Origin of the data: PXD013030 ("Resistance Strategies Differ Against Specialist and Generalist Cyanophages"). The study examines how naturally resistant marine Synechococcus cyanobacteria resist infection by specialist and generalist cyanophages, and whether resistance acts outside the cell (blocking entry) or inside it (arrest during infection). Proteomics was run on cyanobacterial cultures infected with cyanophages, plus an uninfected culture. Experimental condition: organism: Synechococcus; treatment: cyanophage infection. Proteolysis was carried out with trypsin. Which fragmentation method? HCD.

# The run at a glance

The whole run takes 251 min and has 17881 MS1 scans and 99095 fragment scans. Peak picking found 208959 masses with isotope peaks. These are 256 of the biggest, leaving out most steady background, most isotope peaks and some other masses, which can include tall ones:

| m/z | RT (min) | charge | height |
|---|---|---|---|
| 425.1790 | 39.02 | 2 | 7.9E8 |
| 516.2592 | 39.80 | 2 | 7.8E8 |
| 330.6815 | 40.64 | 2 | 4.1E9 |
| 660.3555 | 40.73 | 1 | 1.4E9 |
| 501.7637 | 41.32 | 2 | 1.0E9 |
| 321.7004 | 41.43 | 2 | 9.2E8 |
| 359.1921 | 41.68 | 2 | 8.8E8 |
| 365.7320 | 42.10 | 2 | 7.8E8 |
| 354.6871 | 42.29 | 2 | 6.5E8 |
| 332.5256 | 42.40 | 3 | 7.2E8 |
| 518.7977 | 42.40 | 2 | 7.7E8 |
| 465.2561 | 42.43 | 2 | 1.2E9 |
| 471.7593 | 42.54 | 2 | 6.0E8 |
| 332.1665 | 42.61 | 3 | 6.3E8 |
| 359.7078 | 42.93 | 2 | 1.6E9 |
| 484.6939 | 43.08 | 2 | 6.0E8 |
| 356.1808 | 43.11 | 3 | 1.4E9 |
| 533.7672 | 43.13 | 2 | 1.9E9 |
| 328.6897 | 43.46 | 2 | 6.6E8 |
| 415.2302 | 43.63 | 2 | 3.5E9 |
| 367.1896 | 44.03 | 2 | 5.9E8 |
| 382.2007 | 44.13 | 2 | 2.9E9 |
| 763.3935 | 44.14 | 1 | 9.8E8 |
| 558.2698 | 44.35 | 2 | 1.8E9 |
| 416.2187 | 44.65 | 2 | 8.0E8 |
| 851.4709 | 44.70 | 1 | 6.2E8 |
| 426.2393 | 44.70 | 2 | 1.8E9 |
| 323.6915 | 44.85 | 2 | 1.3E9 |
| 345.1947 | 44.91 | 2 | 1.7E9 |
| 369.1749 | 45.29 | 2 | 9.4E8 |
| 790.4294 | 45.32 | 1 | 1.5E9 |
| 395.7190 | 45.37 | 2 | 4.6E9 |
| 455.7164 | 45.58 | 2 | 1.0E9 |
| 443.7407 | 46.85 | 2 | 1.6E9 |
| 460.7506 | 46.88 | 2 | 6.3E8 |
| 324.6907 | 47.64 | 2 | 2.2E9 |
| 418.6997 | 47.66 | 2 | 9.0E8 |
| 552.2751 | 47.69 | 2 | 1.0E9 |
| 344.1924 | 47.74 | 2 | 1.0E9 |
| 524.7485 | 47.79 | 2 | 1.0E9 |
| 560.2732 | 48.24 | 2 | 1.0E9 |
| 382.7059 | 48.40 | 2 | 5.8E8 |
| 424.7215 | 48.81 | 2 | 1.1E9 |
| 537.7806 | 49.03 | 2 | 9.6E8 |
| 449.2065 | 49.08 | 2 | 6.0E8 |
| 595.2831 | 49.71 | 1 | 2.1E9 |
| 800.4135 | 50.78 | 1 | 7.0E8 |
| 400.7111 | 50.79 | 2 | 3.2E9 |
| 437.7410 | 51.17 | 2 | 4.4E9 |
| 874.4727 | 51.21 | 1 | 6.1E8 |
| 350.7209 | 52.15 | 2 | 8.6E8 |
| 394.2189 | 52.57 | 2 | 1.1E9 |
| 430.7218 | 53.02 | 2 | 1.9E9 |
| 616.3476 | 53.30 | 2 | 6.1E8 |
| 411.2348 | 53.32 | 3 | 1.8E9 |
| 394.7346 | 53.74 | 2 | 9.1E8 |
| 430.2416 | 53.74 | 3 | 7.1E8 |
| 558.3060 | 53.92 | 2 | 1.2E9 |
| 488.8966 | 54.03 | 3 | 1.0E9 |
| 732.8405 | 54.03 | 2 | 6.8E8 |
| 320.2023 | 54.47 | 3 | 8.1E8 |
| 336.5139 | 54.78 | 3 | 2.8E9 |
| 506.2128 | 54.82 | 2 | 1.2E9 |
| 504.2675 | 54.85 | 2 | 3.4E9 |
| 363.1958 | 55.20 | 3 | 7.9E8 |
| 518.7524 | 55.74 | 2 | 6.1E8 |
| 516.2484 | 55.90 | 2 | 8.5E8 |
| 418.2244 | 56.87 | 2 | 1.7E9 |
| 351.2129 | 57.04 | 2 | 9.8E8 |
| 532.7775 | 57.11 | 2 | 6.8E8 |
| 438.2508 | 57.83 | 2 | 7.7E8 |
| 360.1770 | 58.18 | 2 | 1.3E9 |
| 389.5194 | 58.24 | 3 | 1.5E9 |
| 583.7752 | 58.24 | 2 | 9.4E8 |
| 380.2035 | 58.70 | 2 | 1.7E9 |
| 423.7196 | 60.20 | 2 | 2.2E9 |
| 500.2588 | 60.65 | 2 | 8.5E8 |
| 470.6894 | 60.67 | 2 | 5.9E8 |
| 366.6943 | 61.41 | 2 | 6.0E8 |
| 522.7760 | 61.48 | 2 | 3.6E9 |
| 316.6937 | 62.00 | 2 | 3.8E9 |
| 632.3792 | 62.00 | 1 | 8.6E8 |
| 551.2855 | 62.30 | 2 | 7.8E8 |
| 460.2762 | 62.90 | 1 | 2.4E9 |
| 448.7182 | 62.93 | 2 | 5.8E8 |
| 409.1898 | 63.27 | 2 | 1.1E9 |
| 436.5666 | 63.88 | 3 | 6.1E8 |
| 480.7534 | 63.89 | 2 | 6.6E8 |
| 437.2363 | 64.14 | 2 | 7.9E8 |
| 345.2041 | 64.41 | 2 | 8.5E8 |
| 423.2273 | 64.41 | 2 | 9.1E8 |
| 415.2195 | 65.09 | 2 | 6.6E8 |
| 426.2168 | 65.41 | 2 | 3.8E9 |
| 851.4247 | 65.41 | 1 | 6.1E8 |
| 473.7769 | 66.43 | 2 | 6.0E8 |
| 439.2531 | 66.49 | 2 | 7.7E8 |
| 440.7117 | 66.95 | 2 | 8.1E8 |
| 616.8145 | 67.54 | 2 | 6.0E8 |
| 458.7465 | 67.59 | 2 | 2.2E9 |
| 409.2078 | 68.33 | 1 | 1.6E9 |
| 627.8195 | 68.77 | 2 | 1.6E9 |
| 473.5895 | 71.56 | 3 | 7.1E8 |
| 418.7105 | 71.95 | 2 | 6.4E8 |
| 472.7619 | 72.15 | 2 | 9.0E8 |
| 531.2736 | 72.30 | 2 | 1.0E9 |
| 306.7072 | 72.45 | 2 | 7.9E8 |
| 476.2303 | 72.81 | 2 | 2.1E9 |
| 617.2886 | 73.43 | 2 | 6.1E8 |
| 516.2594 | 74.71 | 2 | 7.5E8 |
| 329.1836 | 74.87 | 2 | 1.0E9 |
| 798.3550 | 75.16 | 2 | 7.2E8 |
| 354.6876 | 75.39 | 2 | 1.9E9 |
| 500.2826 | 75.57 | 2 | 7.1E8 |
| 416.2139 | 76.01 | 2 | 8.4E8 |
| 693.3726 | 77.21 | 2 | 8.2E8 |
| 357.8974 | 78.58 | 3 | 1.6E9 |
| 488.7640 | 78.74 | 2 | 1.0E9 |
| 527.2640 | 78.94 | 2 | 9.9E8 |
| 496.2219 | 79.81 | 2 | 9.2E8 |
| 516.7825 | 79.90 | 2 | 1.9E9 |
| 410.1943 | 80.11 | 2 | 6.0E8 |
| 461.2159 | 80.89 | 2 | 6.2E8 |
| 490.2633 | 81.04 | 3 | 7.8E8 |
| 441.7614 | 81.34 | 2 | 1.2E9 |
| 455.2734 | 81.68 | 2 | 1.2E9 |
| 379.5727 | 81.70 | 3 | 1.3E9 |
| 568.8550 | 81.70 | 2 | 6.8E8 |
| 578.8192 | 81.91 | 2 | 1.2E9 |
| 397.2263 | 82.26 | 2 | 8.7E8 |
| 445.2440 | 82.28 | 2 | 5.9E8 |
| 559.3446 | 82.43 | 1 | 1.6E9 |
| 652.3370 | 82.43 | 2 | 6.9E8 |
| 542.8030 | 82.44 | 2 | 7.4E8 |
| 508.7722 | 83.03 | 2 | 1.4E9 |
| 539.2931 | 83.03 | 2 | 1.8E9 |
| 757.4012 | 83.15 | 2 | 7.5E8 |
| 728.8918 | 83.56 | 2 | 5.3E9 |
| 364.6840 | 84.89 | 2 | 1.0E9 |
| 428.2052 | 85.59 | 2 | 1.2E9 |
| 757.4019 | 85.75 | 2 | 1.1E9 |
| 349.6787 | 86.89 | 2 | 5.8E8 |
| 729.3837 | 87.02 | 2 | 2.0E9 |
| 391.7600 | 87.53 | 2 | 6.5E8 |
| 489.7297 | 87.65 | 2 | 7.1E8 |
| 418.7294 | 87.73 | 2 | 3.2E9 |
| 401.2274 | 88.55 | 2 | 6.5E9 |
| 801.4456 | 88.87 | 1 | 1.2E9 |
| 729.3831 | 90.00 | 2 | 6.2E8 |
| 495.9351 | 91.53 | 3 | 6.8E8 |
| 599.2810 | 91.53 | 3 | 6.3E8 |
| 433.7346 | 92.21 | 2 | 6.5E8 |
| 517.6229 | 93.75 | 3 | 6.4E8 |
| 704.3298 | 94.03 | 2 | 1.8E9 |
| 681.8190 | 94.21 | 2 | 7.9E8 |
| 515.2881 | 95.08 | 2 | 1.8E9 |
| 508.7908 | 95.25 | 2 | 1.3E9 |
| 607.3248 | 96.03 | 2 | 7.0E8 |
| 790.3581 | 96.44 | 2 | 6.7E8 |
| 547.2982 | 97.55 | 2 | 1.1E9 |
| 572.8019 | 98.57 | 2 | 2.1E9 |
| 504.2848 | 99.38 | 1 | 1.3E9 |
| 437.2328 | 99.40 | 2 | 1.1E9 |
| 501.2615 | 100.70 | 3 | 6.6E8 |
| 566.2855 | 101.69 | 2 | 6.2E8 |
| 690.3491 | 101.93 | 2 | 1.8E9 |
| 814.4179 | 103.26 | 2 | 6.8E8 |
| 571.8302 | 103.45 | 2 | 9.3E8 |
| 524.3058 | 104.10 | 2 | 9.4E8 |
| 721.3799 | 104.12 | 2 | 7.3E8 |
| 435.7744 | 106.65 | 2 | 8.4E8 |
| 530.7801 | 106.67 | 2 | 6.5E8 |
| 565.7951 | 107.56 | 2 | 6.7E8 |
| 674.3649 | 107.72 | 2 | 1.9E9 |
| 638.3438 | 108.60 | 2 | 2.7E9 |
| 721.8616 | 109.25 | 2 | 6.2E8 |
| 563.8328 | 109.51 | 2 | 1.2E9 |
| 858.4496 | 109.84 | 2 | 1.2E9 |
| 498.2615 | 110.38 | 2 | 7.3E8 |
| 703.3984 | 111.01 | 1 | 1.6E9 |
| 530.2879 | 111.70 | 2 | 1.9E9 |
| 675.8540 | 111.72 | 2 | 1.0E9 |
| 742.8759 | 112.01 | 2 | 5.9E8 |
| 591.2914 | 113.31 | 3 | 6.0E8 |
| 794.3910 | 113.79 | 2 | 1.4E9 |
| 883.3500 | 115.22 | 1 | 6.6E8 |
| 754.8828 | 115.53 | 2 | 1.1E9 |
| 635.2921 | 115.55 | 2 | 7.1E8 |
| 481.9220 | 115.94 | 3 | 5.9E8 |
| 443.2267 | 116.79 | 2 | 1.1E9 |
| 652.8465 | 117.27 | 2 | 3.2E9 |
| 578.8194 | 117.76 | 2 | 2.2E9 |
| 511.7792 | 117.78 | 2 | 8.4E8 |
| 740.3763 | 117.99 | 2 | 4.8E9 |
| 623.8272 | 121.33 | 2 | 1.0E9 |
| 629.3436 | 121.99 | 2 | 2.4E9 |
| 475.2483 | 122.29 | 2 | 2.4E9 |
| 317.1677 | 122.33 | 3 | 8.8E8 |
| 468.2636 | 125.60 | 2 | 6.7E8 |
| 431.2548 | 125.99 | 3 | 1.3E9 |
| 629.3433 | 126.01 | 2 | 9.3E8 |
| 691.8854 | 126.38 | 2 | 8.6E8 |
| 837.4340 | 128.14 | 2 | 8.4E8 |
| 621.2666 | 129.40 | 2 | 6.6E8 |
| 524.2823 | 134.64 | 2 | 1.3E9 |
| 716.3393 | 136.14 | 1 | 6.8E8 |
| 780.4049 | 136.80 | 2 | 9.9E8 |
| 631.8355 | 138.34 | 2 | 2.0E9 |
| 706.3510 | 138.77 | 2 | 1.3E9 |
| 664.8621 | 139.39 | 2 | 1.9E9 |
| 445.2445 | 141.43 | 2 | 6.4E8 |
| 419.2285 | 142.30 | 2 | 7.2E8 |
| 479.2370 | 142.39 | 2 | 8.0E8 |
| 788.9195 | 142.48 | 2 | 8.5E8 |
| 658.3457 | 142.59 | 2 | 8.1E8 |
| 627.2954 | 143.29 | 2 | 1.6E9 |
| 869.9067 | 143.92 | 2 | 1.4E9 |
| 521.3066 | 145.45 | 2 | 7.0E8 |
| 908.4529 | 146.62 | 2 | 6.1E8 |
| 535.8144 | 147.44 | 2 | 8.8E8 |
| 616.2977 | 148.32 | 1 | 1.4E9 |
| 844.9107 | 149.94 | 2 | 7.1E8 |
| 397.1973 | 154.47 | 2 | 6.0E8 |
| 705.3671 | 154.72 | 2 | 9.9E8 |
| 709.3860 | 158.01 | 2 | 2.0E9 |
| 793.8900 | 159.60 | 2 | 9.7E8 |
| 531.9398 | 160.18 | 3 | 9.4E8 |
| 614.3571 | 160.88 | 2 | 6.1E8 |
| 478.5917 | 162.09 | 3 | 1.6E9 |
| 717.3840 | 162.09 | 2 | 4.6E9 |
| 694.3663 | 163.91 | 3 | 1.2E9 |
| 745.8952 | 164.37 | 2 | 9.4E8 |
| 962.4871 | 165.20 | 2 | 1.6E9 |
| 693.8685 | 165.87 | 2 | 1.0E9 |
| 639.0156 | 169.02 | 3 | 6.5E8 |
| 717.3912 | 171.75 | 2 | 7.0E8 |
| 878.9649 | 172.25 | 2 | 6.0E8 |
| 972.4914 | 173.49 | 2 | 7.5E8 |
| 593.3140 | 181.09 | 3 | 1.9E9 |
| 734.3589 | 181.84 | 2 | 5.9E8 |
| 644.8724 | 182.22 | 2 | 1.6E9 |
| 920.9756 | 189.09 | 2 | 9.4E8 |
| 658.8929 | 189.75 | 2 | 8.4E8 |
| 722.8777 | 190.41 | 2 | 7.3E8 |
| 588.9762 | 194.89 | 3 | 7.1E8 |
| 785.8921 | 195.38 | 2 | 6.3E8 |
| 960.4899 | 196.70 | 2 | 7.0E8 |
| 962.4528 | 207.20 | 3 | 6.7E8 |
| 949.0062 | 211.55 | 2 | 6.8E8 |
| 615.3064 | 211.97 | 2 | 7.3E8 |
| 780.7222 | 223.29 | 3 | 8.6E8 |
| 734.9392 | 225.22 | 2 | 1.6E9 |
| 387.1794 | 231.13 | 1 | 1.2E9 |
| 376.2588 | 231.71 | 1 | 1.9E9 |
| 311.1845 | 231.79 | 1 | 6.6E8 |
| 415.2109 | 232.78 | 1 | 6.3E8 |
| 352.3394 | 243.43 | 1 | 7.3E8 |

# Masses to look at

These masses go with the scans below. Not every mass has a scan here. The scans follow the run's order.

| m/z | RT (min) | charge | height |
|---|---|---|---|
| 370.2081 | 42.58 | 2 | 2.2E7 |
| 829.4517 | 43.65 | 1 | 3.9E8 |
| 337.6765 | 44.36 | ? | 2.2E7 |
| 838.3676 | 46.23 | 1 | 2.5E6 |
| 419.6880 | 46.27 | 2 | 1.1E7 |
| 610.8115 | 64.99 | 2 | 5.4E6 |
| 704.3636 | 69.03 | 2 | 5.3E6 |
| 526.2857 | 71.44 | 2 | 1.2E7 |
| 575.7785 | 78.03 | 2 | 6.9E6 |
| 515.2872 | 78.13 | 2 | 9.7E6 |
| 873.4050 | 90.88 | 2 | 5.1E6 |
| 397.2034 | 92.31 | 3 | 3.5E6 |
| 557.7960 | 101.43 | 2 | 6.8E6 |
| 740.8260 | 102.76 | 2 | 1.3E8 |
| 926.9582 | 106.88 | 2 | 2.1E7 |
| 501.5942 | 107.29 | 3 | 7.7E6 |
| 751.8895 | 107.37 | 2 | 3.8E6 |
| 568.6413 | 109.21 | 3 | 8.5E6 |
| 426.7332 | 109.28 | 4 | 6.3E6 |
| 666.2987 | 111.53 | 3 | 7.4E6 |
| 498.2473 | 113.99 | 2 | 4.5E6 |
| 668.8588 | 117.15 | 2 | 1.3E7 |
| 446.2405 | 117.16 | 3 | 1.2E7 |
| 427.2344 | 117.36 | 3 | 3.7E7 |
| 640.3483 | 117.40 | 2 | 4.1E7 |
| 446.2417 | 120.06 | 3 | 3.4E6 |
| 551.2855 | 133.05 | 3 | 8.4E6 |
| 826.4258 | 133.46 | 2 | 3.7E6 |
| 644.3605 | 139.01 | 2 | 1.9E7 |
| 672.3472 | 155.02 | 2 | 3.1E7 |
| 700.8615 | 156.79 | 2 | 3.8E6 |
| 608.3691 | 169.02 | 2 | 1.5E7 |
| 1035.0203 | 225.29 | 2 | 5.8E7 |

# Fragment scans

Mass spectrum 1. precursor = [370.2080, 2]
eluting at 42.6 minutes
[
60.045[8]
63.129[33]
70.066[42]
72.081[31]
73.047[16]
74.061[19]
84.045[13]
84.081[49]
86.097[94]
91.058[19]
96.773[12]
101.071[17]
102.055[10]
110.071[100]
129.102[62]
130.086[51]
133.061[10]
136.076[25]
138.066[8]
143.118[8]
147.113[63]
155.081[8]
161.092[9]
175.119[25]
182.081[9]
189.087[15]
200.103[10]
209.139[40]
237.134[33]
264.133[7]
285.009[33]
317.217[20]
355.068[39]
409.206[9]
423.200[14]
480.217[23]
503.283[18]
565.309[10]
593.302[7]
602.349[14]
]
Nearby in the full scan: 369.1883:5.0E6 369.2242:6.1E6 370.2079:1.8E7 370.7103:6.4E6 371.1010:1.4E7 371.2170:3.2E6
Peak annotations: 147.113 [y1 +K], 317.217 [y3 +GI], 503.283 [y5 +AD], 602.349 [y6 +V], 237.134 [b2 +HV], 423.200 [b4 +AD], 480.217 [b5 +G], 593.302 [b6 +I], 129.102 [y1-H2O], 130.086 [y1-NH3], 209.139 [a2], 565.309 [a6], 72.081 [imm V], 84.081 [imm K-NH3], 86.097 [imm L/I], 110.071 [imm H]
First choice: HVADGIK
Match confidence: 99%

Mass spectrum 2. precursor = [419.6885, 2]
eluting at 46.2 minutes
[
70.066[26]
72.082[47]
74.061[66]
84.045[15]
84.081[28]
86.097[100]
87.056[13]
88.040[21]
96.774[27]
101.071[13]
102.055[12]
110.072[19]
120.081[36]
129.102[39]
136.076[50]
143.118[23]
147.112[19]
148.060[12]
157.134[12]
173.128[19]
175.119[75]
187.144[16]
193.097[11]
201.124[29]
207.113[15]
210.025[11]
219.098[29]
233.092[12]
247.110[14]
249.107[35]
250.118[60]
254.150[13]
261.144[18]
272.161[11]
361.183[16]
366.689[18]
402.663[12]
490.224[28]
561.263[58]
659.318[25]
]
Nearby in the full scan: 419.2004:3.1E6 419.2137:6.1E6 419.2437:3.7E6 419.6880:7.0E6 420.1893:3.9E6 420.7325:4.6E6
Peak annotations: 175.119 [y1 +R], 361.183 [y3 +AD], 490.224 [y4 +E], 561.263 [y5 +A], 87.056 [a1], 250.118 [a2], 84.045 [imm E-H2O], 88.040 [imm D], 102.055 [imm E], 136.076 [imm Y]
First choice: NYAEADR
Match confidence: 98%

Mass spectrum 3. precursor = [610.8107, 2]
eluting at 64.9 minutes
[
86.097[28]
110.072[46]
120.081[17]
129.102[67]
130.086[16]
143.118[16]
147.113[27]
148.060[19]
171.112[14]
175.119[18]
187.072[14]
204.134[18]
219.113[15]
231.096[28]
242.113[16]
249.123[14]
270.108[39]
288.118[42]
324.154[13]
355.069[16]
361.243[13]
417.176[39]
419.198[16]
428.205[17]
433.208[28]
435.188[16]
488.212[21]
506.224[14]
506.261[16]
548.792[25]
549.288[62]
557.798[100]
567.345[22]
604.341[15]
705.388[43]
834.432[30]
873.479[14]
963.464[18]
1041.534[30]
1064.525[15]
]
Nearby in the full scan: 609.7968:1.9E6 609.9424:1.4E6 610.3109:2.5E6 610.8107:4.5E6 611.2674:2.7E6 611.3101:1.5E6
Peak annotations: 175.119 [y1 +R], 604.341 [y6], 705.388 [y7 +T], 834.432 [y8 +E], 963.464 [y9 +E], 1064.525 [y10 +T], 129.102 [a2]
First choice: GVTEETTTGVAR
Match confidence: 99%

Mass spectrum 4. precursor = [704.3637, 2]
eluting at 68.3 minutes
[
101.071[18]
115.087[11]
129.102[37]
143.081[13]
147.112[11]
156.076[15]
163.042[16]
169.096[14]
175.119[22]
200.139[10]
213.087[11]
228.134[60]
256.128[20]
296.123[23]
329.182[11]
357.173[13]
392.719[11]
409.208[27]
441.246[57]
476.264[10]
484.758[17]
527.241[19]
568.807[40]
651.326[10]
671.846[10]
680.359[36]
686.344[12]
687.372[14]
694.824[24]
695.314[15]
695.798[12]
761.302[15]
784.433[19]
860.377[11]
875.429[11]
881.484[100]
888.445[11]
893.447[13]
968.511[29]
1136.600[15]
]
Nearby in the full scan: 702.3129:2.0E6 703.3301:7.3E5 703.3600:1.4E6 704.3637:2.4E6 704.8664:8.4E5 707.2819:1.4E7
Peak annotations: 175.119 [y1 +R], 687.372 [y7], 784.433 [y8 +P], 392.719 [y8(2+)], 881.484 [y9 +P], 441.246 [y9(2+)], 968.511 [y10 +S], 484.758 [y10(2+)], 1136.600 [y12 +PA], 568.807 [y12(2+)], 143.081 [b2 +AA], 527.241 [b6], 115.087 [a2], 169.096 [PA internal], 256.128 [PAS internal]
First choice: AAEPASPPPAATATR
Match confidence: 99%

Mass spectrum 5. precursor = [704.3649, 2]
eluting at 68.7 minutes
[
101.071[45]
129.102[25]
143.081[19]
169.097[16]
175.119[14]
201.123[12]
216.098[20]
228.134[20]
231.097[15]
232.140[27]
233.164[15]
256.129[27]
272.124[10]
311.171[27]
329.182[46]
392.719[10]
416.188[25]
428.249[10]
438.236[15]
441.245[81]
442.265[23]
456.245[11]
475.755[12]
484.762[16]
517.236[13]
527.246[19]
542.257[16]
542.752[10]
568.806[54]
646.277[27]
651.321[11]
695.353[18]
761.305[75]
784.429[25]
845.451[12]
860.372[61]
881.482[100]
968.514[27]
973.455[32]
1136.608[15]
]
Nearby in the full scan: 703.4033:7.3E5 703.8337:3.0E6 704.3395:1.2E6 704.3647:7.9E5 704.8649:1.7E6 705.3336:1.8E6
The same precursor as scan 4 and at about the same time. The peaks in common include that scan's y8, y8(2+), y9, y9(2+), y10, y10(2+), y12 and y12(2+).
Peak annotations: 175.119 [y1 +R], 784.429 [y8], 392.719 [y8(2+)], 881.482 [y9 +P], 441.245 [y9(2+)], 968.514 [y10 +S], 484.762 [y10(2+)], 1136.608 [y12 +PA], 568.806 [y12(2+)], 143.081 [b2 +AA], 272.124 [b3 +E], 527.246 [b6 +PAS], 475.755 [y10-H2O(2+)], 695.353 [precursor-H2O(2+)], 256.129 [PAS internal], 438.236 [PPAAT internal]
First choice: AAEPASPPPAATATR
Match confidence: 90%

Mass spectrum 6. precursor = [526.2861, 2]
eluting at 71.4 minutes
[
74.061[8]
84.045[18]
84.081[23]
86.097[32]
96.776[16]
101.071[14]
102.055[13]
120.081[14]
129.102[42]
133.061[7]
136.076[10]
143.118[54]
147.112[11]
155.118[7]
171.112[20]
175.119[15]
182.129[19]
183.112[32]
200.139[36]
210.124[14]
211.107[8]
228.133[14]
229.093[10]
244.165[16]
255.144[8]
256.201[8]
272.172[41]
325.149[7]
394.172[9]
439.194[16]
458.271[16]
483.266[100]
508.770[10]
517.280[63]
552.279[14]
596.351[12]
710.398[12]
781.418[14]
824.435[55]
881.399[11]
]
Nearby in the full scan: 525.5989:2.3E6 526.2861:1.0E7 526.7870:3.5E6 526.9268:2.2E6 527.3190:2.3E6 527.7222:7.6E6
Peak annotations: 175.119 [y1 +R], 272.172 [y2 +P], 483.266 [y4 +PN], 596.351 [y5 +L], 710.398 [y6 +N], 824.435 [y7 +N], 228.133 [b2 +QV], 255.144 [y2-NH3], 210.124 [b2-H2O], 211.107 [b2-NH3], 325.149 [b3-NH3], 439.194 [b4-NH3], 552.279 [b5-NH3], 101.071 [a1], 200.139 [a2], 517.280 [precursor-H2O(2+)], 229.093 [NN internal], 84.045 [imm Q-NH3], 86.097 [imm L/I]
First choice: QVNNLPNPR
Match confidence: 99%

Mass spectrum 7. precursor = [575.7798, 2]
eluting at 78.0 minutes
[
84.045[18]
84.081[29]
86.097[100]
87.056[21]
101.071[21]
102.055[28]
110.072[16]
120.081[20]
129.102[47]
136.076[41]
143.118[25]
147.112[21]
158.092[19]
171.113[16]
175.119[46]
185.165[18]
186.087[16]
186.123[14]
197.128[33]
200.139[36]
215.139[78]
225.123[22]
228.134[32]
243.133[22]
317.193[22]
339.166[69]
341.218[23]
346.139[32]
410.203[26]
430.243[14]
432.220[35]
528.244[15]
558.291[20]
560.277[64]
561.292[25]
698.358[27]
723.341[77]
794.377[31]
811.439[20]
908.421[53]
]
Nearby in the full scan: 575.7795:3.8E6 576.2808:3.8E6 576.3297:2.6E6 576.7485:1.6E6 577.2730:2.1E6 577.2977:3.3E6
Peak annotations: 175.119 [y1 +R], 317.193 [y3 +AA], 432.220 [y4 +D], 560.277 [y5 +Q], 723.341 [y6 +Y], 794.377 [y7 +A], 908.421 [y8 +N], 243.133 [b2 +EL], 158.092 [y1-NH3], 225.123 [b2-H2O], 339.166 [b3-H2O], 410.203 [b4-H2O], 102.055 [a1], 215.139 [a2], 186.087 [NA internal], 200.139 [LN-CO internal], 228.134 [LN internal], 84.045 [imm E-H2O], 86.097 [imm L/I], 87.056 [imm N], 101.071 [imm Q], 136.076 [imm Y]
First choice: ELNAYQDAAR
Match confidence: 99%

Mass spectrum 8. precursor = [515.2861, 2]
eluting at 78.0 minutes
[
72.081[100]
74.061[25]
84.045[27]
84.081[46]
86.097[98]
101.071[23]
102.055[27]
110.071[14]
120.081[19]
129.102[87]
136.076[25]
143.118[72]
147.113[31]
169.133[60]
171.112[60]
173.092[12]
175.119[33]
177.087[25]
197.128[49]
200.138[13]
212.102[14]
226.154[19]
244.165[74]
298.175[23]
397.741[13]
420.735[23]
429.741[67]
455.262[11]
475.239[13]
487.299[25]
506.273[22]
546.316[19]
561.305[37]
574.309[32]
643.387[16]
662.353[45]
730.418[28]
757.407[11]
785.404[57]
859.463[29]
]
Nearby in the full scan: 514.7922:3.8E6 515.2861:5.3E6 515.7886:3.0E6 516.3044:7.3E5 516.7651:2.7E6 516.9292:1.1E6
Peak annotations: 175.119 [y1 +R], 487.299 [y5], 643.387 [y7 +GV], 730.418 [y8 +S], 859.463 [y9 +E], 171.112 [b2 +VA], 143.118 [a2], 72.081 [imm V], 84.045 [imm E-H2O], 86.097 [imm L/I], 102.055 [imm E]
First choice: VAESGVAAGIR
Match confidence: 99%

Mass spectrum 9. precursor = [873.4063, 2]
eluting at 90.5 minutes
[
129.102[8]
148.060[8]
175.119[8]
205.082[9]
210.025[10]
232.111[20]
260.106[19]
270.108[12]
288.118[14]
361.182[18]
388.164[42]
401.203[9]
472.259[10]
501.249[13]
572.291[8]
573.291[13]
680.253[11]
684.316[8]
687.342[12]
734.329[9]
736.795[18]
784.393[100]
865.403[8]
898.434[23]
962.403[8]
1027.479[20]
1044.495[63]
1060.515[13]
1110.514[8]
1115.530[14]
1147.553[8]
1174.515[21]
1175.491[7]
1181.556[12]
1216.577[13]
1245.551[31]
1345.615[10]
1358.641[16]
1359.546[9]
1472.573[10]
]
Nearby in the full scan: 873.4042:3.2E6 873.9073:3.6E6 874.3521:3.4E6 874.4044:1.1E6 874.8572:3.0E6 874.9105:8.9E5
Peak annotations: 175.119 [y1 +R], 361.182 [y3 +GE], 687.342 [y6 +PTQ], 784.393 [y7 +P], 898.434 [y8 +N], 1027.479 [y9 +E], 1174.515 [y10 +M[Oxidation]], 1245.551 [y11 +A], 1358.641 [y12 +L], 260.106 [b2 +C[Carbamidomethyl]V], 388.164 [b3 +Q], 501.249 [b4 +L], 572.291 [b5 +A], 962.403 [b8 +M[Oxidation]EN], 1110.514 [y10-CH4SO], 1181.556 [y11-CH4SO], 232.111 [a2]
First choice: C[Carbamidomethyl]VQLAM[Oxidation]ENPPTQGER
Match confidence: 90%

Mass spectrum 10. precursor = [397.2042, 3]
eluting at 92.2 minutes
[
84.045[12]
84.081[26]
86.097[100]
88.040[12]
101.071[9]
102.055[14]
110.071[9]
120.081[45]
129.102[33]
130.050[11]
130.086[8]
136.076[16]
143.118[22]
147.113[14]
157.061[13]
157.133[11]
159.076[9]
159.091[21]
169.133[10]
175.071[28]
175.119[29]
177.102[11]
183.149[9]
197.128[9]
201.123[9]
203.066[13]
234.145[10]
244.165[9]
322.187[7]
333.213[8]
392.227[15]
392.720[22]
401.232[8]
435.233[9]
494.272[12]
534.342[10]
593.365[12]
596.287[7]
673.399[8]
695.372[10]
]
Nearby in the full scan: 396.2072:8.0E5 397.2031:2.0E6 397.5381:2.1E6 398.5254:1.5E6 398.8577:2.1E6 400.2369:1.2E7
Peak annotations: 175.119 [y1 +R], 673.399 [y5], 401.232 [y6(2+) +Q], 494.272 [y7(2+) +W], 203.066 [b2 +DS], 392.227 [y6-H2O(2+)], 392.720 [y6-NH3(2+)], 88.040 [a1], 175.071 [a2], 84.045 [imm E-H2O], 84.081 [imm K-NH3], 86.097 [imm L/I], 101.071 [imm Q], 102.055 [imm E], 159.091 [imm W]
First choice: DSWQELQKR
Match confidence: 99%

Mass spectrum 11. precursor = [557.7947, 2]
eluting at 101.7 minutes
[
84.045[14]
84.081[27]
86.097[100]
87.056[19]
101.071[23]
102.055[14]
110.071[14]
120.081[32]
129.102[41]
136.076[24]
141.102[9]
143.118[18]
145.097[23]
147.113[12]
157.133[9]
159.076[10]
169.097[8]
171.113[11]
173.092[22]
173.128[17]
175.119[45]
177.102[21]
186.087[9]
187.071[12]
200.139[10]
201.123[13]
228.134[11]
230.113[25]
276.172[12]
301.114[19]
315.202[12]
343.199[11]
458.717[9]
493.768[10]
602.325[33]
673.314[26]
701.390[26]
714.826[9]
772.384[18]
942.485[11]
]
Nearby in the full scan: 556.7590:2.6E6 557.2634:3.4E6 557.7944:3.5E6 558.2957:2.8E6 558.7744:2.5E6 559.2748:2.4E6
Peak annotations: 175.119 [y1 +R], 602.325 [y5], 701.390 [y6 +V], 187.071 [b2 +GE], 301.114 [b3 +N], 159.076 [a2], 84.045 [imm E-H2O], 86.097 [imm L/I], 87.056 [imm N], 102.055 [imm E]
First choice: GENLVLNAER
Match confidence: 99%

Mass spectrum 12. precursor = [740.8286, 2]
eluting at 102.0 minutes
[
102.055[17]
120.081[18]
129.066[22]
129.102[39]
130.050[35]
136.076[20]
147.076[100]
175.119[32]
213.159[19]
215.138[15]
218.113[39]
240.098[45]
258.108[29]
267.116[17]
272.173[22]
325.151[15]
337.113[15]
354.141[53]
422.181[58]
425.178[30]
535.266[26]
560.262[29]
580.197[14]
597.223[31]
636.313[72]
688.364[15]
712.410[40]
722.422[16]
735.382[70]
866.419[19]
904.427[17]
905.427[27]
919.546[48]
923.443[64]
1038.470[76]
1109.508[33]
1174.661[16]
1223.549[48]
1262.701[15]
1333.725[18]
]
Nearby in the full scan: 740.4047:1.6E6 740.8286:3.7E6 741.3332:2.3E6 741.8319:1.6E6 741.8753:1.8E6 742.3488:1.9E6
Peak annotations: 175.119 [y1 +R], 422.181 [y3 +SC[Carbamidomethyl]], 535.266 [y4 +I], 636.313 [y5 +T], 735.382 [y6 +V], 866.419 [y7 +M], 923.443 [y8 +G], 1038.470 [y9 +D], 1109.508 [y10 +A], 1223.549 [y11 +N], 258.108 [b2 +EQ], 905.427 [y8-H2O], 240.098 [b2-H2O], 354.141 [b3-H2O], 425.178 [b4-H2O], 597.223 [b6-H2O], 102.055 [a1], 215.138 [TI internal]
First choice: EQNADGMVTISC[Carbamidomethyl]R
Match confidence: 99%

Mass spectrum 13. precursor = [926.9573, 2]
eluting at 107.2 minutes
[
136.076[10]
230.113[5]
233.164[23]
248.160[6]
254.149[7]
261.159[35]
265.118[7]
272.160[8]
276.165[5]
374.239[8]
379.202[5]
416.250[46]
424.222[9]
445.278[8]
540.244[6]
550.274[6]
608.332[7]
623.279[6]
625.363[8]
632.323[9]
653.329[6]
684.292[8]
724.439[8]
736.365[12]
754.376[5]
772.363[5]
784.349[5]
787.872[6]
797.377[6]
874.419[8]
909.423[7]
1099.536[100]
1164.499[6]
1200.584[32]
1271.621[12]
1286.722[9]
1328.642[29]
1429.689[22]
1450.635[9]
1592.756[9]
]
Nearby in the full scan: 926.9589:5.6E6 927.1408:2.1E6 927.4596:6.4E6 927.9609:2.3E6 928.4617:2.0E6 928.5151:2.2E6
Peak annotations: 248.160 [y2 +TK], 416.250 [y4 +PA], 632.323 [y6 +SE], 1099.536 [y10], 550.274 [y10(2+)], 1200.584 [y11 +T], 1271.621 [y12 +A], 1328.642 [y13 +G], 1429.689 [y14 +T], 1592.756 [y15 +Y], 261.159 [b2 +IF], 424.222 [b3 +Y], 653.329 [b6 +TGA], 754.376 [b7 +T], 787.872 [y15-H2O(2+)], 736.365 [b7-H2O], 233.164 [a2], 230.113 [TGA internal], 265.118 [YT internal], 684.292 [PNQQSE internal], 136.076 [imm Y]
First choice: IFYTGATPNQQSEPATK
Match confidence: 99%

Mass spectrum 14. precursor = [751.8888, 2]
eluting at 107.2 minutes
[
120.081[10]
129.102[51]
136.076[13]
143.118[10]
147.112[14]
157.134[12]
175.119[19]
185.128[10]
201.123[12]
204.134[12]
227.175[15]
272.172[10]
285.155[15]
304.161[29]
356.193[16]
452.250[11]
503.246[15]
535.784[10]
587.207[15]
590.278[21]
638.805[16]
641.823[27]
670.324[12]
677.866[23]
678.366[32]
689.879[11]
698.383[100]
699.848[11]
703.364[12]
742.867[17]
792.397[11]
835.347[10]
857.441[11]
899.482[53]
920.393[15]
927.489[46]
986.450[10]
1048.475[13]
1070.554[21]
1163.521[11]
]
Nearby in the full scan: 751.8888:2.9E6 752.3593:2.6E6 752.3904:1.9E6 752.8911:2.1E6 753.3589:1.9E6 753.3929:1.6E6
Peak annotations: 175.119 [y1 +R], 304.161 [y2 +E], 920.393 [y8], 1163.521 [y10 +DK], 638.805 [y11(2+) +L], 227.175 [b2 +LL]
First choice: LLLDKDEVSADER
Match confidence: 90%

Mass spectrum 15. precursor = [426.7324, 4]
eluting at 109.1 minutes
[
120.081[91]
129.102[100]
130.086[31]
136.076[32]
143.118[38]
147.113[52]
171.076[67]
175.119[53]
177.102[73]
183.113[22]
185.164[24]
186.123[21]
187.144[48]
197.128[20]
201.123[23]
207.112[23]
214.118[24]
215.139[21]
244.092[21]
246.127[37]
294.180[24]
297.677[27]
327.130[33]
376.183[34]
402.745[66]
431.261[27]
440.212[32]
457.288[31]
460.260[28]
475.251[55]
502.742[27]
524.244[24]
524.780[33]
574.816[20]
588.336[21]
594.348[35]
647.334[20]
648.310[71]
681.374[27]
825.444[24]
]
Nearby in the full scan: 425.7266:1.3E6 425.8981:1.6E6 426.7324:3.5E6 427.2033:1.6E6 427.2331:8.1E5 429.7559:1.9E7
Peak annotations: 175.119 [y1 +R], 457.288 [y4 +GPK], 594.348 [y5 +H], 297.677 [y5(2+)], 402.745 [y7(2+) +PI], 460.260 [y8(2+) +D], 524.780 [y9(2+) +E], 244.092 [b2 +DQ], 327.130 [b3-H2O], 440.212 [b4-H2O]
First choice: DQTIVVEDPIHGPKR
Match confidence: 99%

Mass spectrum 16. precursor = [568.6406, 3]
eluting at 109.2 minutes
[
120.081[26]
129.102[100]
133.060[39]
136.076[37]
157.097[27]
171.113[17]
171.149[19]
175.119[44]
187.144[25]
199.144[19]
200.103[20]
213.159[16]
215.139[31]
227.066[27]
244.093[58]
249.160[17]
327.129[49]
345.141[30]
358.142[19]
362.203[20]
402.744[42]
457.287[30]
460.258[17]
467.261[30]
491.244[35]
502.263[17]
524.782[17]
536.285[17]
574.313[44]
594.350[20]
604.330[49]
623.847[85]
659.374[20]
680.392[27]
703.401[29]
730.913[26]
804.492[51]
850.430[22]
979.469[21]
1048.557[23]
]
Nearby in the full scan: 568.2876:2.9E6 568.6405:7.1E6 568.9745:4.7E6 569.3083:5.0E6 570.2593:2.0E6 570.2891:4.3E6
Same neutral mass as scan 15, in a different charge state and at about the same time. The peaks in common include scan 15's b2, y1, y4, y5, y7(2+), y8(2+) and y9(2+).
Peak annotations: 175.119 [y1 +R], 457.287 [y4 +GPK], 594.350 [y5 +H], 804.492 [y7 +PI], 402.744 [y7(2+)], 460.258 [y8(2+) +D], 1048.557 [y9 +E], 524.782 [y9(2+)], 574.313 [y10(2+) +V], 623.847 [y11(2+) +V], 680.392 [y12(2+) +I], 730.913 [y13(2+) +T], 244.093 [b2 +DQ], 345.141 [b3 +T], 227.066 [b2-NH3], 327.129 [b3-H2O], 979.469 [b9-H2O], 171.149 [VV-CO internal], 187.144 [TI-CO internal], 199.144 [VV internal], 213.159 [IV internal], 215.139 [TI internal]
First choice: DQTIVVEDPIHGPKR
Match confidence: 99%

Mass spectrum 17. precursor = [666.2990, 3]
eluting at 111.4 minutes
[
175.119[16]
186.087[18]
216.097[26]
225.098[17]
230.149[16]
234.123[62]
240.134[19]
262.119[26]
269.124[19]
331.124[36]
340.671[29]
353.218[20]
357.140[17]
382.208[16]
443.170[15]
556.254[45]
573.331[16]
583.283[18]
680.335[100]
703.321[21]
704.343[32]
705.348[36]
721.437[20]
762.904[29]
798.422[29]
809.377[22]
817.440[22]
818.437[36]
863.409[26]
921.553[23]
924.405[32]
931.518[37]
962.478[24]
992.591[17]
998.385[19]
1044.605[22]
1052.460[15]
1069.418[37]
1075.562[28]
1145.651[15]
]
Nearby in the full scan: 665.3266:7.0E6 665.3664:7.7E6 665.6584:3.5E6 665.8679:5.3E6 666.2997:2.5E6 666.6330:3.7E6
Peak annotations: 175.119 [y1 +R], 583.283 [y5], 680.335 [y6 +P], 340.671 [y6(2+)], 809.377 [y7 +E], 924.405 [y8 +D], 1052.460 [y9 +Q], 225.098 [b2 +SH], 443.170 [b4 +SM], 556.254 [b5 +I], 703.321 [b6 +F]
First choice: SHSMIFNQQDEPGTYSR
Match confidence: 99%

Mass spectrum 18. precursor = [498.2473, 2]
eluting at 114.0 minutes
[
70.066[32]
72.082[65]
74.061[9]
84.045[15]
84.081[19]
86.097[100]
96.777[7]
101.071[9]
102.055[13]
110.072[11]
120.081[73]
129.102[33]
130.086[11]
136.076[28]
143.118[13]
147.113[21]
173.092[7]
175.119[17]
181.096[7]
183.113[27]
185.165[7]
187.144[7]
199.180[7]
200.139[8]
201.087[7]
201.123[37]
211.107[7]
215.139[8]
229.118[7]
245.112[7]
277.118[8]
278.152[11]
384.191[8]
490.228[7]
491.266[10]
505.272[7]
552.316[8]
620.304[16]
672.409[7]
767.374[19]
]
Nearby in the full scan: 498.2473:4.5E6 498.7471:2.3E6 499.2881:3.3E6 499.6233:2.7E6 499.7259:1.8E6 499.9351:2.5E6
Peak annotations: 147.113 [y1 +K], 278.152 [y2 +M], 491.266 [y4 +NV], 620.304 [y5 +E], 767.374 [y6 +F], 384.191 [y6(2+)], 229.118 [b2 +EV], 129.102 [y1-H2O], 130.086 [y1-NH3], 211.107 [b2-H2O], 102.055 [a1], 201.123 [a2], 277.118 [FE internal], 490.228 [VFEN internal], 72.082 [imm V], 84.045 [imm E-H2O], 84.081 [imm K-NH3], 120.081 [imm F]
First choice: EVFENVMK
Match confidence: 99%

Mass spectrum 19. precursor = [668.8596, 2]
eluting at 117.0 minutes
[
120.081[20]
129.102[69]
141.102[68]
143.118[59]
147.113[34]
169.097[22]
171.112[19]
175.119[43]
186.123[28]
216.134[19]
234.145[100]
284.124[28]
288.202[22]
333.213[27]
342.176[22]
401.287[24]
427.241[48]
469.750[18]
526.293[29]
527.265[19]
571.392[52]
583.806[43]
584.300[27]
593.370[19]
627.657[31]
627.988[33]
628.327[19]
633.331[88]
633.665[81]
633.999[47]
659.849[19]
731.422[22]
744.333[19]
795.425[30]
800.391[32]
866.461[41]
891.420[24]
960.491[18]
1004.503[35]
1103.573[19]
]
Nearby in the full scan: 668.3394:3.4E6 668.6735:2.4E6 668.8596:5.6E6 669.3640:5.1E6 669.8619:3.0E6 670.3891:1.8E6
Peak annotations: 147.113 [y1 +K], 234.145 [y2 +S], 333.213 [y3 +V], 593.370 [y5 +FL], 795.425 [y7 +SD], 866.461 [y8 +A], 526.293 [y9(2+) +K[Carbamidomethyl]], 583.806 [y10(2+) +D], 171.112 [b2 +GI], 891.420 [b8], 1004.503 [b9 +L], 1103.573 [b10 +V], 129.102 [y1-H2O], 216.134 [y2-H2O], 143.118 [a2], 659.849 [precursor-H2O(2+)], 120.081 [imm F]
First choice: GIDK[Carbamidomethyl]ASDFLVSK
Match confidence: 90%

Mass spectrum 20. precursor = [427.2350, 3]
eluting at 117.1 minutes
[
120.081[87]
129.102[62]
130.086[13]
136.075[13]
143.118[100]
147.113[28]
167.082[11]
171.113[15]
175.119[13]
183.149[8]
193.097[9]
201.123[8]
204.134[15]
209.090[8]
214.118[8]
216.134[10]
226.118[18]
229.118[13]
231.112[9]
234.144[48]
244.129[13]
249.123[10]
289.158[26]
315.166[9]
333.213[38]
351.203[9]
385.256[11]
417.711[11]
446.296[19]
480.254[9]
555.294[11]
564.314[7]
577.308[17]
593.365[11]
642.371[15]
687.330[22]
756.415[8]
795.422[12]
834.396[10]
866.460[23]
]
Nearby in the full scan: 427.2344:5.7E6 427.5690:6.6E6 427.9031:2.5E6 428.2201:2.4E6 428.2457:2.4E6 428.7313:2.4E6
Compared with scan 19, this peptide measures about 57.02 Da lighter. The peaks in common include that scan's b2, y1, y2, y3, y5, y7 and y8. Moved by the same mass, divided by the ion's charge: scan 19's b8 to 834.396, y10(2+) to 555.294.
Peak annotations: 147.113 [y1 +K], 234.144 [y2 +S], 333.213 [y3 +V], 446.296 [y4 +L], 593.365 [y5 +F], 795.422 [y7 +SD], 866.460 [y8 +A], 555.294 [y10(2+) +DK], 171.113 [b2 +GI], 687.330 [b7], 834.396 [b8 +F], 129.102 [y1-H2O], 130.086 [y1-NH3], 216.134 [y2-H2O], 143.118 [a2], 201.123 [ID-CO internal], 229.118 [ID internal], 244.129 [DK internal], 315.166 [DKA internal], 120.081 [imm F]
First choice: GIDKASDFLVSK
Match confidence: 99%

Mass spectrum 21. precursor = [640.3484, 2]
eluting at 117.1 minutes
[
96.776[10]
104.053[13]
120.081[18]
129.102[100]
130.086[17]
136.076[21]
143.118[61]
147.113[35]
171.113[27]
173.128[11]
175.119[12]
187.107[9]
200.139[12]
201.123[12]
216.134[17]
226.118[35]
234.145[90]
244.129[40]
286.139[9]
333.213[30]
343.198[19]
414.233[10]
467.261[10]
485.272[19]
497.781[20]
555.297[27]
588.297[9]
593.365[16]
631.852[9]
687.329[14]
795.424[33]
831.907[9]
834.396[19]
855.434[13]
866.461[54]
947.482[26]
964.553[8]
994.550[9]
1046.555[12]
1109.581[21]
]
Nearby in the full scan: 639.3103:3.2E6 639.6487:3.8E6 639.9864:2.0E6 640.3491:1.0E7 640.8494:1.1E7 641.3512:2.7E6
The same neutral mass as scan 20, in a different charge state and at about the same time. Shared peaks include scan 20's b8, y1, y2, y3, y5, y7, y8 and y10(2+).
Peak annotations: 147.113 [y1 +K], 234.145 [y2 +S], 333.213 [y3 +V], 593.365 [y5 +FL], 795.424 [y7 +SD], 866.461 [y8 +A], 994.550 [y9 +K], 497.781 [y9(2+)], 1109.581 [y10 +D], 555.297 [y10(2+)], 171.113 [b2 +GI], 286.139 [b3 +D], 414.233 [b4 +K], 485.272 [b5 +A], 687.329 [b7 +SD], 834.396 [b8 +F], 947.482 [b9 +L], 1046.555 [b10 +V], 129.102 [y1-H2O], 130.086 [y1-NH3], 216.134 [y2-H2O], 467.261 [b5-H2O], 143.118 [a2], 187.107 [VS internal], 200.139 [KA internal], 244.129 [DK internal], 120.081 [imm F]
First choice: GIDKASDFLVSK
Match confidence: 99%

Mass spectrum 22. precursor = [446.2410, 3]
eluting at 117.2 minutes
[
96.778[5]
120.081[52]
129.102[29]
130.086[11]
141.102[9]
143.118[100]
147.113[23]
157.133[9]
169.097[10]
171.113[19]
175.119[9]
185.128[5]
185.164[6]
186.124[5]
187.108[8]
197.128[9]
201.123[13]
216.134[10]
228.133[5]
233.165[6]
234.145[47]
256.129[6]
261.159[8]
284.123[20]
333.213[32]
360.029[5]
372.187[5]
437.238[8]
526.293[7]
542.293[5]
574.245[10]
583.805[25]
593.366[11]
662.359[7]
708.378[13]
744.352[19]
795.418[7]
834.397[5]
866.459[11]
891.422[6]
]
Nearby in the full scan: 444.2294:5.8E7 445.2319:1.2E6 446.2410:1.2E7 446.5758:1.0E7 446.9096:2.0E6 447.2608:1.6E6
The same neutral mass as scan 19, in a different charge state and at about the same time. The peaks in common include that scan's y1, y2, y3, y5, y7, y8, y9(2+) and y10(2+).
Peak annotations: 147.113 [y1 +K], 234.145 [y2 +S], 333.213 [y3 +V], 593.366 [y5 +FL], 795.418 [y7 +SD], 866.459 [y8 +A], 526.293 [y9(2+) +K[Carbamidomethyl]], 583.805 [y10(2+) +D], 171.113 [b2 +GI], 542.293 [b5 +DK[Carbamidomethyl]A], 744.352 [b7 +SD], 891.422 [b8 +F], 129.102 [y1-H2O], 130.086 [y1-NH3], 216.134 [y2-H2O], 143.118 [a2], 169.097 [VS-H2O internal], 187.108 [VS internal], 233.165 [FL-CO internal], 261.159 [FL internal], 372.187 [DK[Carbamidomethyl]A internal], 120.081 [imm F]
First choice: GIDK[Carbamidomethyl]ASDFLVSK
Match confidence: 70%

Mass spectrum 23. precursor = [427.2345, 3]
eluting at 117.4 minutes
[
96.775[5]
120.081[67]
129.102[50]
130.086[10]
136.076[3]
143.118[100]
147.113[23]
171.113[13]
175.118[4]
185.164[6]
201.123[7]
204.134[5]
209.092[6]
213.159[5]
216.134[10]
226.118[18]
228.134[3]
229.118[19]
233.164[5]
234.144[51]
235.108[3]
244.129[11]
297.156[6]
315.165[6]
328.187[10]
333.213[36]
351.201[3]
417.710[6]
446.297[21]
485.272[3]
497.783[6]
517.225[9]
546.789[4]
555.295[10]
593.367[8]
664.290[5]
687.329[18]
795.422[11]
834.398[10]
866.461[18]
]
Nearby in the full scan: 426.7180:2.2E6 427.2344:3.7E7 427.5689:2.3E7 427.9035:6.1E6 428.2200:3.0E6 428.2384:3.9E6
Same neutral mass as scan 21, at another charge and at about the same time. Shared peaks include that scan's y1, y2, y3, y5, y7, y8, y9(2+) and y10(2+).
Peak annotations: 147.113 [y1 +K], 234.144 [y2 +S], 333.213 [y3 +V], 446.297 [y4 +L], 593.367 [y5 +F], 795.422 [y7 +SD], 866.461 [y8 +A], 497.783 [y9(2+) +K], 555.295 [y10(2+) +D], 171.113 [b2 +GI], 485.272 [b5 +DKA], 687.329 [b7 +SD], 834.398 [b8 +F], 129.102 [y1-H2O], 130.086 [y1-NH3], 216.134 [y2-H2O], 143.118 [a2], 185.164 [LV-CO internal], 201.123 [ID-CO internal], 213.159 [LV internal], 229.118 [ID internal], 244.129 [DK internal], 315.165 [DKA internal], 120.081 [imm F]
First choice: GIDKASDFLVSK
Match confidence: 99%

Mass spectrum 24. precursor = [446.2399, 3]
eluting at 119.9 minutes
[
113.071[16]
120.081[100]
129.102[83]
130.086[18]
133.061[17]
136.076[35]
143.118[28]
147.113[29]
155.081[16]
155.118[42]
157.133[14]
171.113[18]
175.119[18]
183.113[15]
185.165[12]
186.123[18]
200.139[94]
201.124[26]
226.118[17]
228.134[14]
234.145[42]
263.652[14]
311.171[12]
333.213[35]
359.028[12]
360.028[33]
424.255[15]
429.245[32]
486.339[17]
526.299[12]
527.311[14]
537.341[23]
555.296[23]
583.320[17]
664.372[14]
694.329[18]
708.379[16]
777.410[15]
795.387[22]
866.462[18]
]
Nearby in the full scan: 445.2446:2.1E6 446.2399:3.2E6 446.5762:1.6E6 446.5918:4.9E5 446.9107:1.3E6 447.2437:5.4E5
Peak annotations: 147.113 [y1 +K], 234.145 [y2 +S], 333.213 [y3 +V], 866.462 [y8], 555.296 [y10(2+) +DK], 228.134 [b2 +[Carbamidomethyl]-GI], 129.102 [y1-H2O], 130.086 [y1-NH3], 777.410 [y7-H2O], 200.139 [a2], 120.081 [imm F]
First choice: [Carbamidomethyl]-GIDKASDFLVSK
Match confidence: 50%
Other contenders: GIDK[Carbamidomethyl]ASDFLVSK, 20%

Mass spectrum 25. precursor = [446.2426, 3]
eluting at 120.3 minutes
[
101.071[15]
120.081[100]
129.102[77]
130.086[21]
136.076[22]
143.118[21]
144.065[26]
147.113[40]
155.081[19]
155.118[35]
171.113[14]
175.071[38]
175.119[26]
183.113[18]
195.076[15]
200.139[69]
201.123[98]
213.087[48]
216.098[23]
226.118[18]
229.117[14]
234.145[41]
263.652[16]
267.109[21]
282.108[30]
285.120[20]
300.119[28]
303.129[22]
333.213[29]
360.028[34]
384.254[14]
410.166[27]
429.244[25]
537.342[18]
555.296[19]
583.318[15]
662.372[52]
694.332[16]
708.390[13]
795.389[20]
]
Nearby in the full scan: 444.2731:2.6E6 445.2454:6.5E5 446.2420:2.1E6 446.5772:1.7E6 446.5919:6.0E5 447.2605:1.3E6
Peak annotations: 147.113 [y1 +K], 234.145 [y2 +S], 333.213 [y3 +V], 708.390 [y6 +DFL], 555.296 [y10(2+)], 129.102 [y1-H2O], 130.086 [y1-NH3], 200.139 [a2], 120.081 [imm F]
First choice: [Carbamidomethyl]-GIDKASDFLVSK
Match confidence: 25%
Other contenders: GIDK[Carbamidomethyl]ASDFLVSK, 10%

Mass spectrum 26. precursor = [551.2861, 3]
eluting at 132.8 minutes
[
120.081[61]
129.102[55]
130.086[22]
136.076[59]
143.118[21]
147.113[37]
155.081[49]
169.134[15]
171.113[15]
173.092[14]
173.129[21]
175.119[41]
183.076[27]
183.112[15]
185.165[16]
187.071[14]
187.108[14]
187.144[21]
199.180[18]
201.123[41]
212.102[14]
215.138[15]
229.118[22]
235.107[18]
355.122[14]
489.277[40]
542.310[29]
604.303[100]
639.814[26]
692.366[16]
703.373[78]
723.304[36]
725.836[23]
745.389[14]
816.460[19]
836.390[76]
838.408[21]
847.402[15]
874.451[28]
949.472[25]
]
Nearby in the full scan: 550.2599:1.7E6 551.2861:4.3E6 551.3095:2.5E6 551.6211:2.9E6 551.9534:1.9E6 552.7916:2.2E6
Peak annotations: 175.119 [y1 +R], 489.277 [y4 +NLS], 604.303 [y5 +D], 703.373 [y6 +V], 816.460 [y7 +I], 187.071 [b2 +AD], 723.304 [b7], 836.390 [b8 +L], 949.472 [b9 +I], 355.122 [b4-NH3]
First choice: ADQGHDVLIVDNLSR
Match confidence: 99%

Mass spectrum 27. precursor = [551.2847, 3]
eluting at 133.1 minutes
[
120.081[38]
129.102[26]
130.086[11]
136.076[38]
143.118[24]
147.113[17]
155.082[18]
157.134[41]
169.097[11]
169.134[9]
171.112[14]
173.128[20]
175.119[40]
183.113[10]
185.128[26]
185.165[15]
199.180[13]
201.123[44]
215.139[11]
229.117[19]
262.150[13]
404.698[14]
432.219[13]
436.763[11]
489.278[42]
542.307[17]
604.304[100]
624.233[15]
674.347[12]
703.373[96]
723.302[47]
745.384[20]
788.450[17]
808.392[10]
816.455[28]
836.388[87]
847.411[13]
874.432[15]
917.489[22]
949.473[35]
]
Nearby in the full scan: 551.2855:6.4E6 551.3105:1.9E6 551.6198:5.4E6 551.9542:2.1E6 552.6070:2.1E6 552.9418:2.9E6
Same precursor as scan 26 and at about the same time. The peaks in common include scan 26's b7, b8, b9, y1, y4, y5, y6 and y7.
Peak annotations: 175.119 [y1 +R], 262.150 [y2 +S], 489.278 [y4 +NL], 604.304 [y5 +D], 703.373 [y6 +V], 816.455 [y7 +I], 624.233 [b6], 723.302 [b7 +V], 836.388 [b8 +L], 949.473 [b9 +I], 808.392 [a8], 173.128 [LS-CO internal], 183.113 [LS-H2O internal], 201.123 [LS internal]
First choice: ADQGHDVLIVDNLSR
Match confidence: 99%

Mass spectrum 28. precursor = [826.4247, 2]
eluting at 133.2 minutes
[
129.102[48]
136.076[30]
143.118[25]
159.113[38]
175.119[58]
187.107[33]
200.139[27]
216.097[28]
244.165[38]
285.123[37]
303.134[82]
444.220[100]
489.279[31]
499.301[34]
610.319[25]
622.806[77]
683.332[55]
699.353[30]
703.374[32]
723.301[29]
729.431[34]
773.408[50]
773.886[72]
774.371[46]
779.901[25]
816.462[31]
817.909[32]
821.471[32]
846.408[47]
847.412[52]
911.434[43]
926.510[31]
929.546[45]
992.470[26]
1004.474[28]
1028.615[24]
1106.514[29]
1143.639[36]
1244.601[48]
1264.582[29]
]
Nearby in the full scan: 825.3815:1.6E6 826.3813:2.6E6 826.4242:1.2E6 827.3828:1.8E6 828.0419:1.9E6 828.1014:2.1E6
The same neutral mass as scan 26, at another charge and at about the same time. Recurring here: that scan's b7, y1, y4, y6 and y7.
Peak annotations: 175.119 [y1 +R], 489.279 [y4 +NLS], 703.374 [y6 +VD], 816.462 [y7 +I], 929.546 [y8 +L], 1028.615 [y9 +V], 1143.639 [y10 +D], 723.301 [b7], 817.909 [precursor-NH3(2+)]
First choice: ADQGHDVLIVDNLSR
Match confidence: 99%

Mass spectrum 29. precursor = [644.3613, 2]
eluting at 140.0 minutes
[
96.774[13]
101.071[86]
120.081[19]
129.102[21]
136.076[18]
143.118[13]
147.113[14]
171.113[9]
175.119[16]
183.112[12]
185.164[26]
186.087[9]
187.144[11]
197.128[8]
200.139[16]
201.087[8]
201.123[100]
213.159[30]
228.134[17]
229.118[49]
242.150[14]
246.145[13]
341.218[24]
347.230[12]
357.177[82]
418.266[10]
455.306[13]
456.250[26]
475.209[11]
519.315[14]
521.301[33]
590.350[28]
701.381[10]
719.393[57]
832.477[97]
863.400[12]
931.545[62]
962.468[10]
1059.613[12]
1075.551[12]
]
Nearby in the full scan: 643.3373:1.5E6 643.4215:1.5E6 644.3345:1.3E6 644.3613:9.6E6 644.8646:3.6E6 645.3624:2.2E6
Peak annotations: 147.113 [y1 +K], 347.230 [y3 +TV], 418.266 [y4 +A], 519.315 [y5 +T], 590.350 [y6 +A], 719.393 [y7 +E], 832.477 [y8 +I], 931.545 [y9 +V], 1059.613 [y10 +Q], 229.118 [b2 +DL], 357.177 [b3 +Q], 456.250 [b4 +V], 129.102 [y1-H2O], 701.381 [y7-H2O], 521.301 [y10-H2O(2+)], 201.123 [a2], 185.164 [VI-CO internal], 200.139 [QV-CO internal], 201.087 [EA internal], 213.159 [VI internal], 228.134 [QV internal], 242.150 [LQ internal], 341.218 [LQV internal], 101.071 [imm Q]
First choice: DLQVIEATATVK
Match confidence: 99%

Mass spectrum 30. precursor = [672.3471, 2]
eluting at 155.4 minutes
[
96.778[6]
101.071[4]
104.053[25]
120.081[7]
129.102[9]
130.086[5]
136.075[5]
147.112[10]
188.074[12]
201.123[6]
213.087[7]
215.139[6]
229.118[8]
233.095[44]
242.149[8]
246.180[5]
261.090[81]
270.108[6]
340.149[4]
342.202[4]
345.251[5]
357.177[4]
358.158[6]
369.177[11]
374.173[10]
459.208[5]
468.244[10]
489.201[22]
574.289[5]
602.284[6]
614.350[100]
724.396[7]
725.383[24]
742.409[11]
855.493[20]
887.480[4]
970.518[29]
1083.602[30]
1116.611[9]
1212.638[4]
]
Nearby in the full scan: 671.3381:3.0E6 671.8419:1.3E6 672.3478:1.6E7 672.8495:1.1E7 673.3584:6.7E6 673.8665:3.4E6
Peak annotations: 147.112 [y1 +K], 246.180 [y2 +V], 345.251 [y3 +V], 614.350 [y6 +PGD], 742.409 [y7 +Q], 855.493 [y8 +L], 970.518 [y9 +D], 1083.602 [y10 +L], 1212.638 [y11 +E], 261.090 [b2 +ME], 374.173 [b3 +L], 489.201 [b4 +D], 602.284 [b5 +L], 129.102 [y1-H2O], 130.086 [y1-NH3], 724.396 [y7-H2O], 725.383 [y7-NH3], 233.095 [a2], 574.289 [a5], 201.123 [LD-CO internal], 229.118 [LD internal], 242.149 [LQ internal], 270.108 [PGD internal], 340.149 [ELD-H2O internal], 342.202 [LDL internal], 357.177 [DLQ internal], 358.158 [ELD internal], 369.177 [PGDV internal], 468.244 [PGDVV internal], 101.071 [imm Q], 104.053 [imm M]
First choice: MELDLQPGDVVK
Match confidence: 99%

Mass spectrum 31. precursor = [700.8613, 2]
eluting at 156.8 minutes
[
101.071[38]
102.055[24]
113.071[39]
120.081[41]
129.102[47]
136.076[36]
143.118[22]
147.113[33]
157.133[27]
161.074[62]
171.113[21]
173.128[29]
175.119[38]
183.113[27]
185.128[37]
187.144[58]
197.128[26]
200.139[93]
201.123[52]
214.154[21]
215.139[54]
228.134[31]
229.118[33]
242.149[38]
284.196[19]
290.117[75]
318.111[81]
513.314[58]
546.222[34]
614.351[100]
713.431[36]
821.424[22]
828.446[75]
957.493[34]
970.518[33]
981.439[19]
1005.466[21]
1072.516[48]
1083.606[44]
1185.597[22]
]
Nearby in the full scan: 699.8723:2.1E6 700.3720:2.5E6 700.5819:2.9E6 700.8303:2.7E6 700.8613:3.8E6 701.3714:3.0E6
Peak annotations: 147.113 [y1 +K], 614.351 [y6], 970.518 [y9 +DLQ], 1083.606 [y10 +L], 318.111 [b2 +ME[Carbamidomethyl]], 546.222 [b4 +LD], 129.102 [y1-H2O], 290.117 [a2], 101.071 [imm Q]
First choice: ME[Carbamidomethyl]LDLQPGDVVK
Match confidence: 15%
Other contenders: [Carbamidomethyl]-MELDLQPGDVVK, 15%; M[Carbamidomethyl]ELDLQPGDVVK, 5%

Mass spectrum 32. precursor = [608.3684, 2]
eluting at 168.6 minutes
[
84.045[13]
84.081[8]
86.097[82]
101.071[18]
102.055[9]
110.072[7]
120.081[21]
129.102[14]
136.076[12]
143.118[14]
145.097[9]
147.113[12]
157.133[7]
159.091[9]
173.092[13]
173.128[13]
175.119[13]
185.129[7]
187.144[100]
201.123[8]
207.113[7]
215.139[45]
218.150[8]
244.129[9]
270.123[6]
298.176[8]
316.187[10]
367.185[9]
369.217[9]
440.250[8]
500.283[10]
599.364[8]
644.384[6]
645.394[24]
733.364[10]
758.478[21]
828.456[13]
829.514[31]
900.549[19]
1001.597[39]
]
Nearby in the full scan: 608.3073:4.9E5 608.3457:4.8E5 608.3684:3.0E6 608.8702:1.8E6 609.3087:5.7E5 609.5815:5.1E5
Peak annotations: 147.113 [y1 +K], 218.150 [y2 +A], 645.394 [y6], 758.478 [y7 +I], 829.514 [y8 +A], 900.549 [y9 +A], 1001.597 [y10 +T], 215.139 [b2 +TL], 316.187 [b3 +T], 129.102 [y1-H2O], 201.123 [y2-NH3], 298.176 [b3-H2O], 369.217 [b4-H2O], 440.250 [b5-H2O], 187.144 [a2], 599.364 [precursor-H2O(2+)], 145.097 [TA-CO internal], 157.133 [AI-CO internal], 173.092 [TA internal], 185.129 [AI internal], 244.129 [TAA internal], 84.081 [imm K-NH3], 86.097 [imm L/I]
First choice: TLTAAITNVLAK
Match confidence: 99%

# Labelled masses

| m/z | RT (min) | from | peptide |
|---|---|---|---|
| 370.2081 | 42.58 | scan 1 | HVADGIK |
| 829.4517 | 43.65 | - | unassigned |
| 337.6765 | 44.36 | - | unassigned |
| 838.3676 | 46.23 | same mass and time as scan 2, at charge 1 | NYAEADR |
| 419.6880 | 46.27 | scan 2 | NYAEADR |
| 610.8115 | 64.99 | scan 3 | GVTEETTTGVAR |
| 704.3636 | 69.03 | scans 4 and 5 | AAEPASPPPAATATR |
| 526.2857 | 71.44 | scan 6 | QVNNLPNPR |
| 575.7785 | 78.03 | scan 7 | ELNAYQDAAR |
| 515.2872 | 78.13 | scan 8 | VAESGVAAGIR |
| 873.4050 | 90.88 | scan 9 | C[Carbamidomethyl]VQLAM[Oxidation]ENPPTQGER |
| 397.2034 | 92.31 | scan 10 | DSWQELQKR |
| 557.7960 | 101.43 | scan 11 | GENLVLNAER |
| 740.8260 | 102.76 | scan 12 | EQNADGMVTISC[Carbamidomethyl]R |
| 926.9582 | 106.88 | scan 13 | IFYTGATPNQQSEPATK |
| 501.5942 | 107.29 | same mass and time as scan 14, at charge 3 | LLLDKDEVSADER |
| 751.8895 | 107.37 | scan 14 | LLLDKDEVSADER |
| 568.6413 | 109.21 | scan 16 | DQTIVVEDPIHGPKR |
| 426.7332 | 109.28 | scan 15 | DQTIVVEDPIHGPKR |
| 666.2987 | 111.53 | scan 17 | SHSMIFNQQDEPGTYSR |
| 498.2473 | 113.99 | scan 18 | EVFENVMK |
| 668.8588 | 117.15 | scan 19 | GIDK[Carbamidomethyl]ASDFLVSK |
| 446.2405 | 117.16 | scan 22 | GIDK[Carbamidomethyl]ASDFLVSK (uncertain) |
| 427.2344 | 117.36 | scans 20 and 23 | GIDKASDFLVSK |
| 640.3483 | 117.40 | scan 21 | GIDKASDFLVSK |
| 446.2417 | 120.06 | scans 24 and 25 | [Carbamidomethyl]-GIDKASDFLVSK (only a guess) |
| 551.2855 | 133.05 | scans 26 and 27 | ADQGHDVLIVDNLSR |
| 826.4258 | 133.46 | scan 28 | ADQGHDVLIVDNLSR |
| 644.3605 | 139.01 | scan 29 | DLQVIEATATVK |
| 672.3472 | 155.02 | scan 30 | MELDLQPGDVVK |
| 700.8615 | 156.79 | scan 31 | ME[Carbamidomethyl]LDLQPGDVVK (only a guess) |
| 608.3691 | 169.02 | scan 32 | TLTAAITNVLAK |
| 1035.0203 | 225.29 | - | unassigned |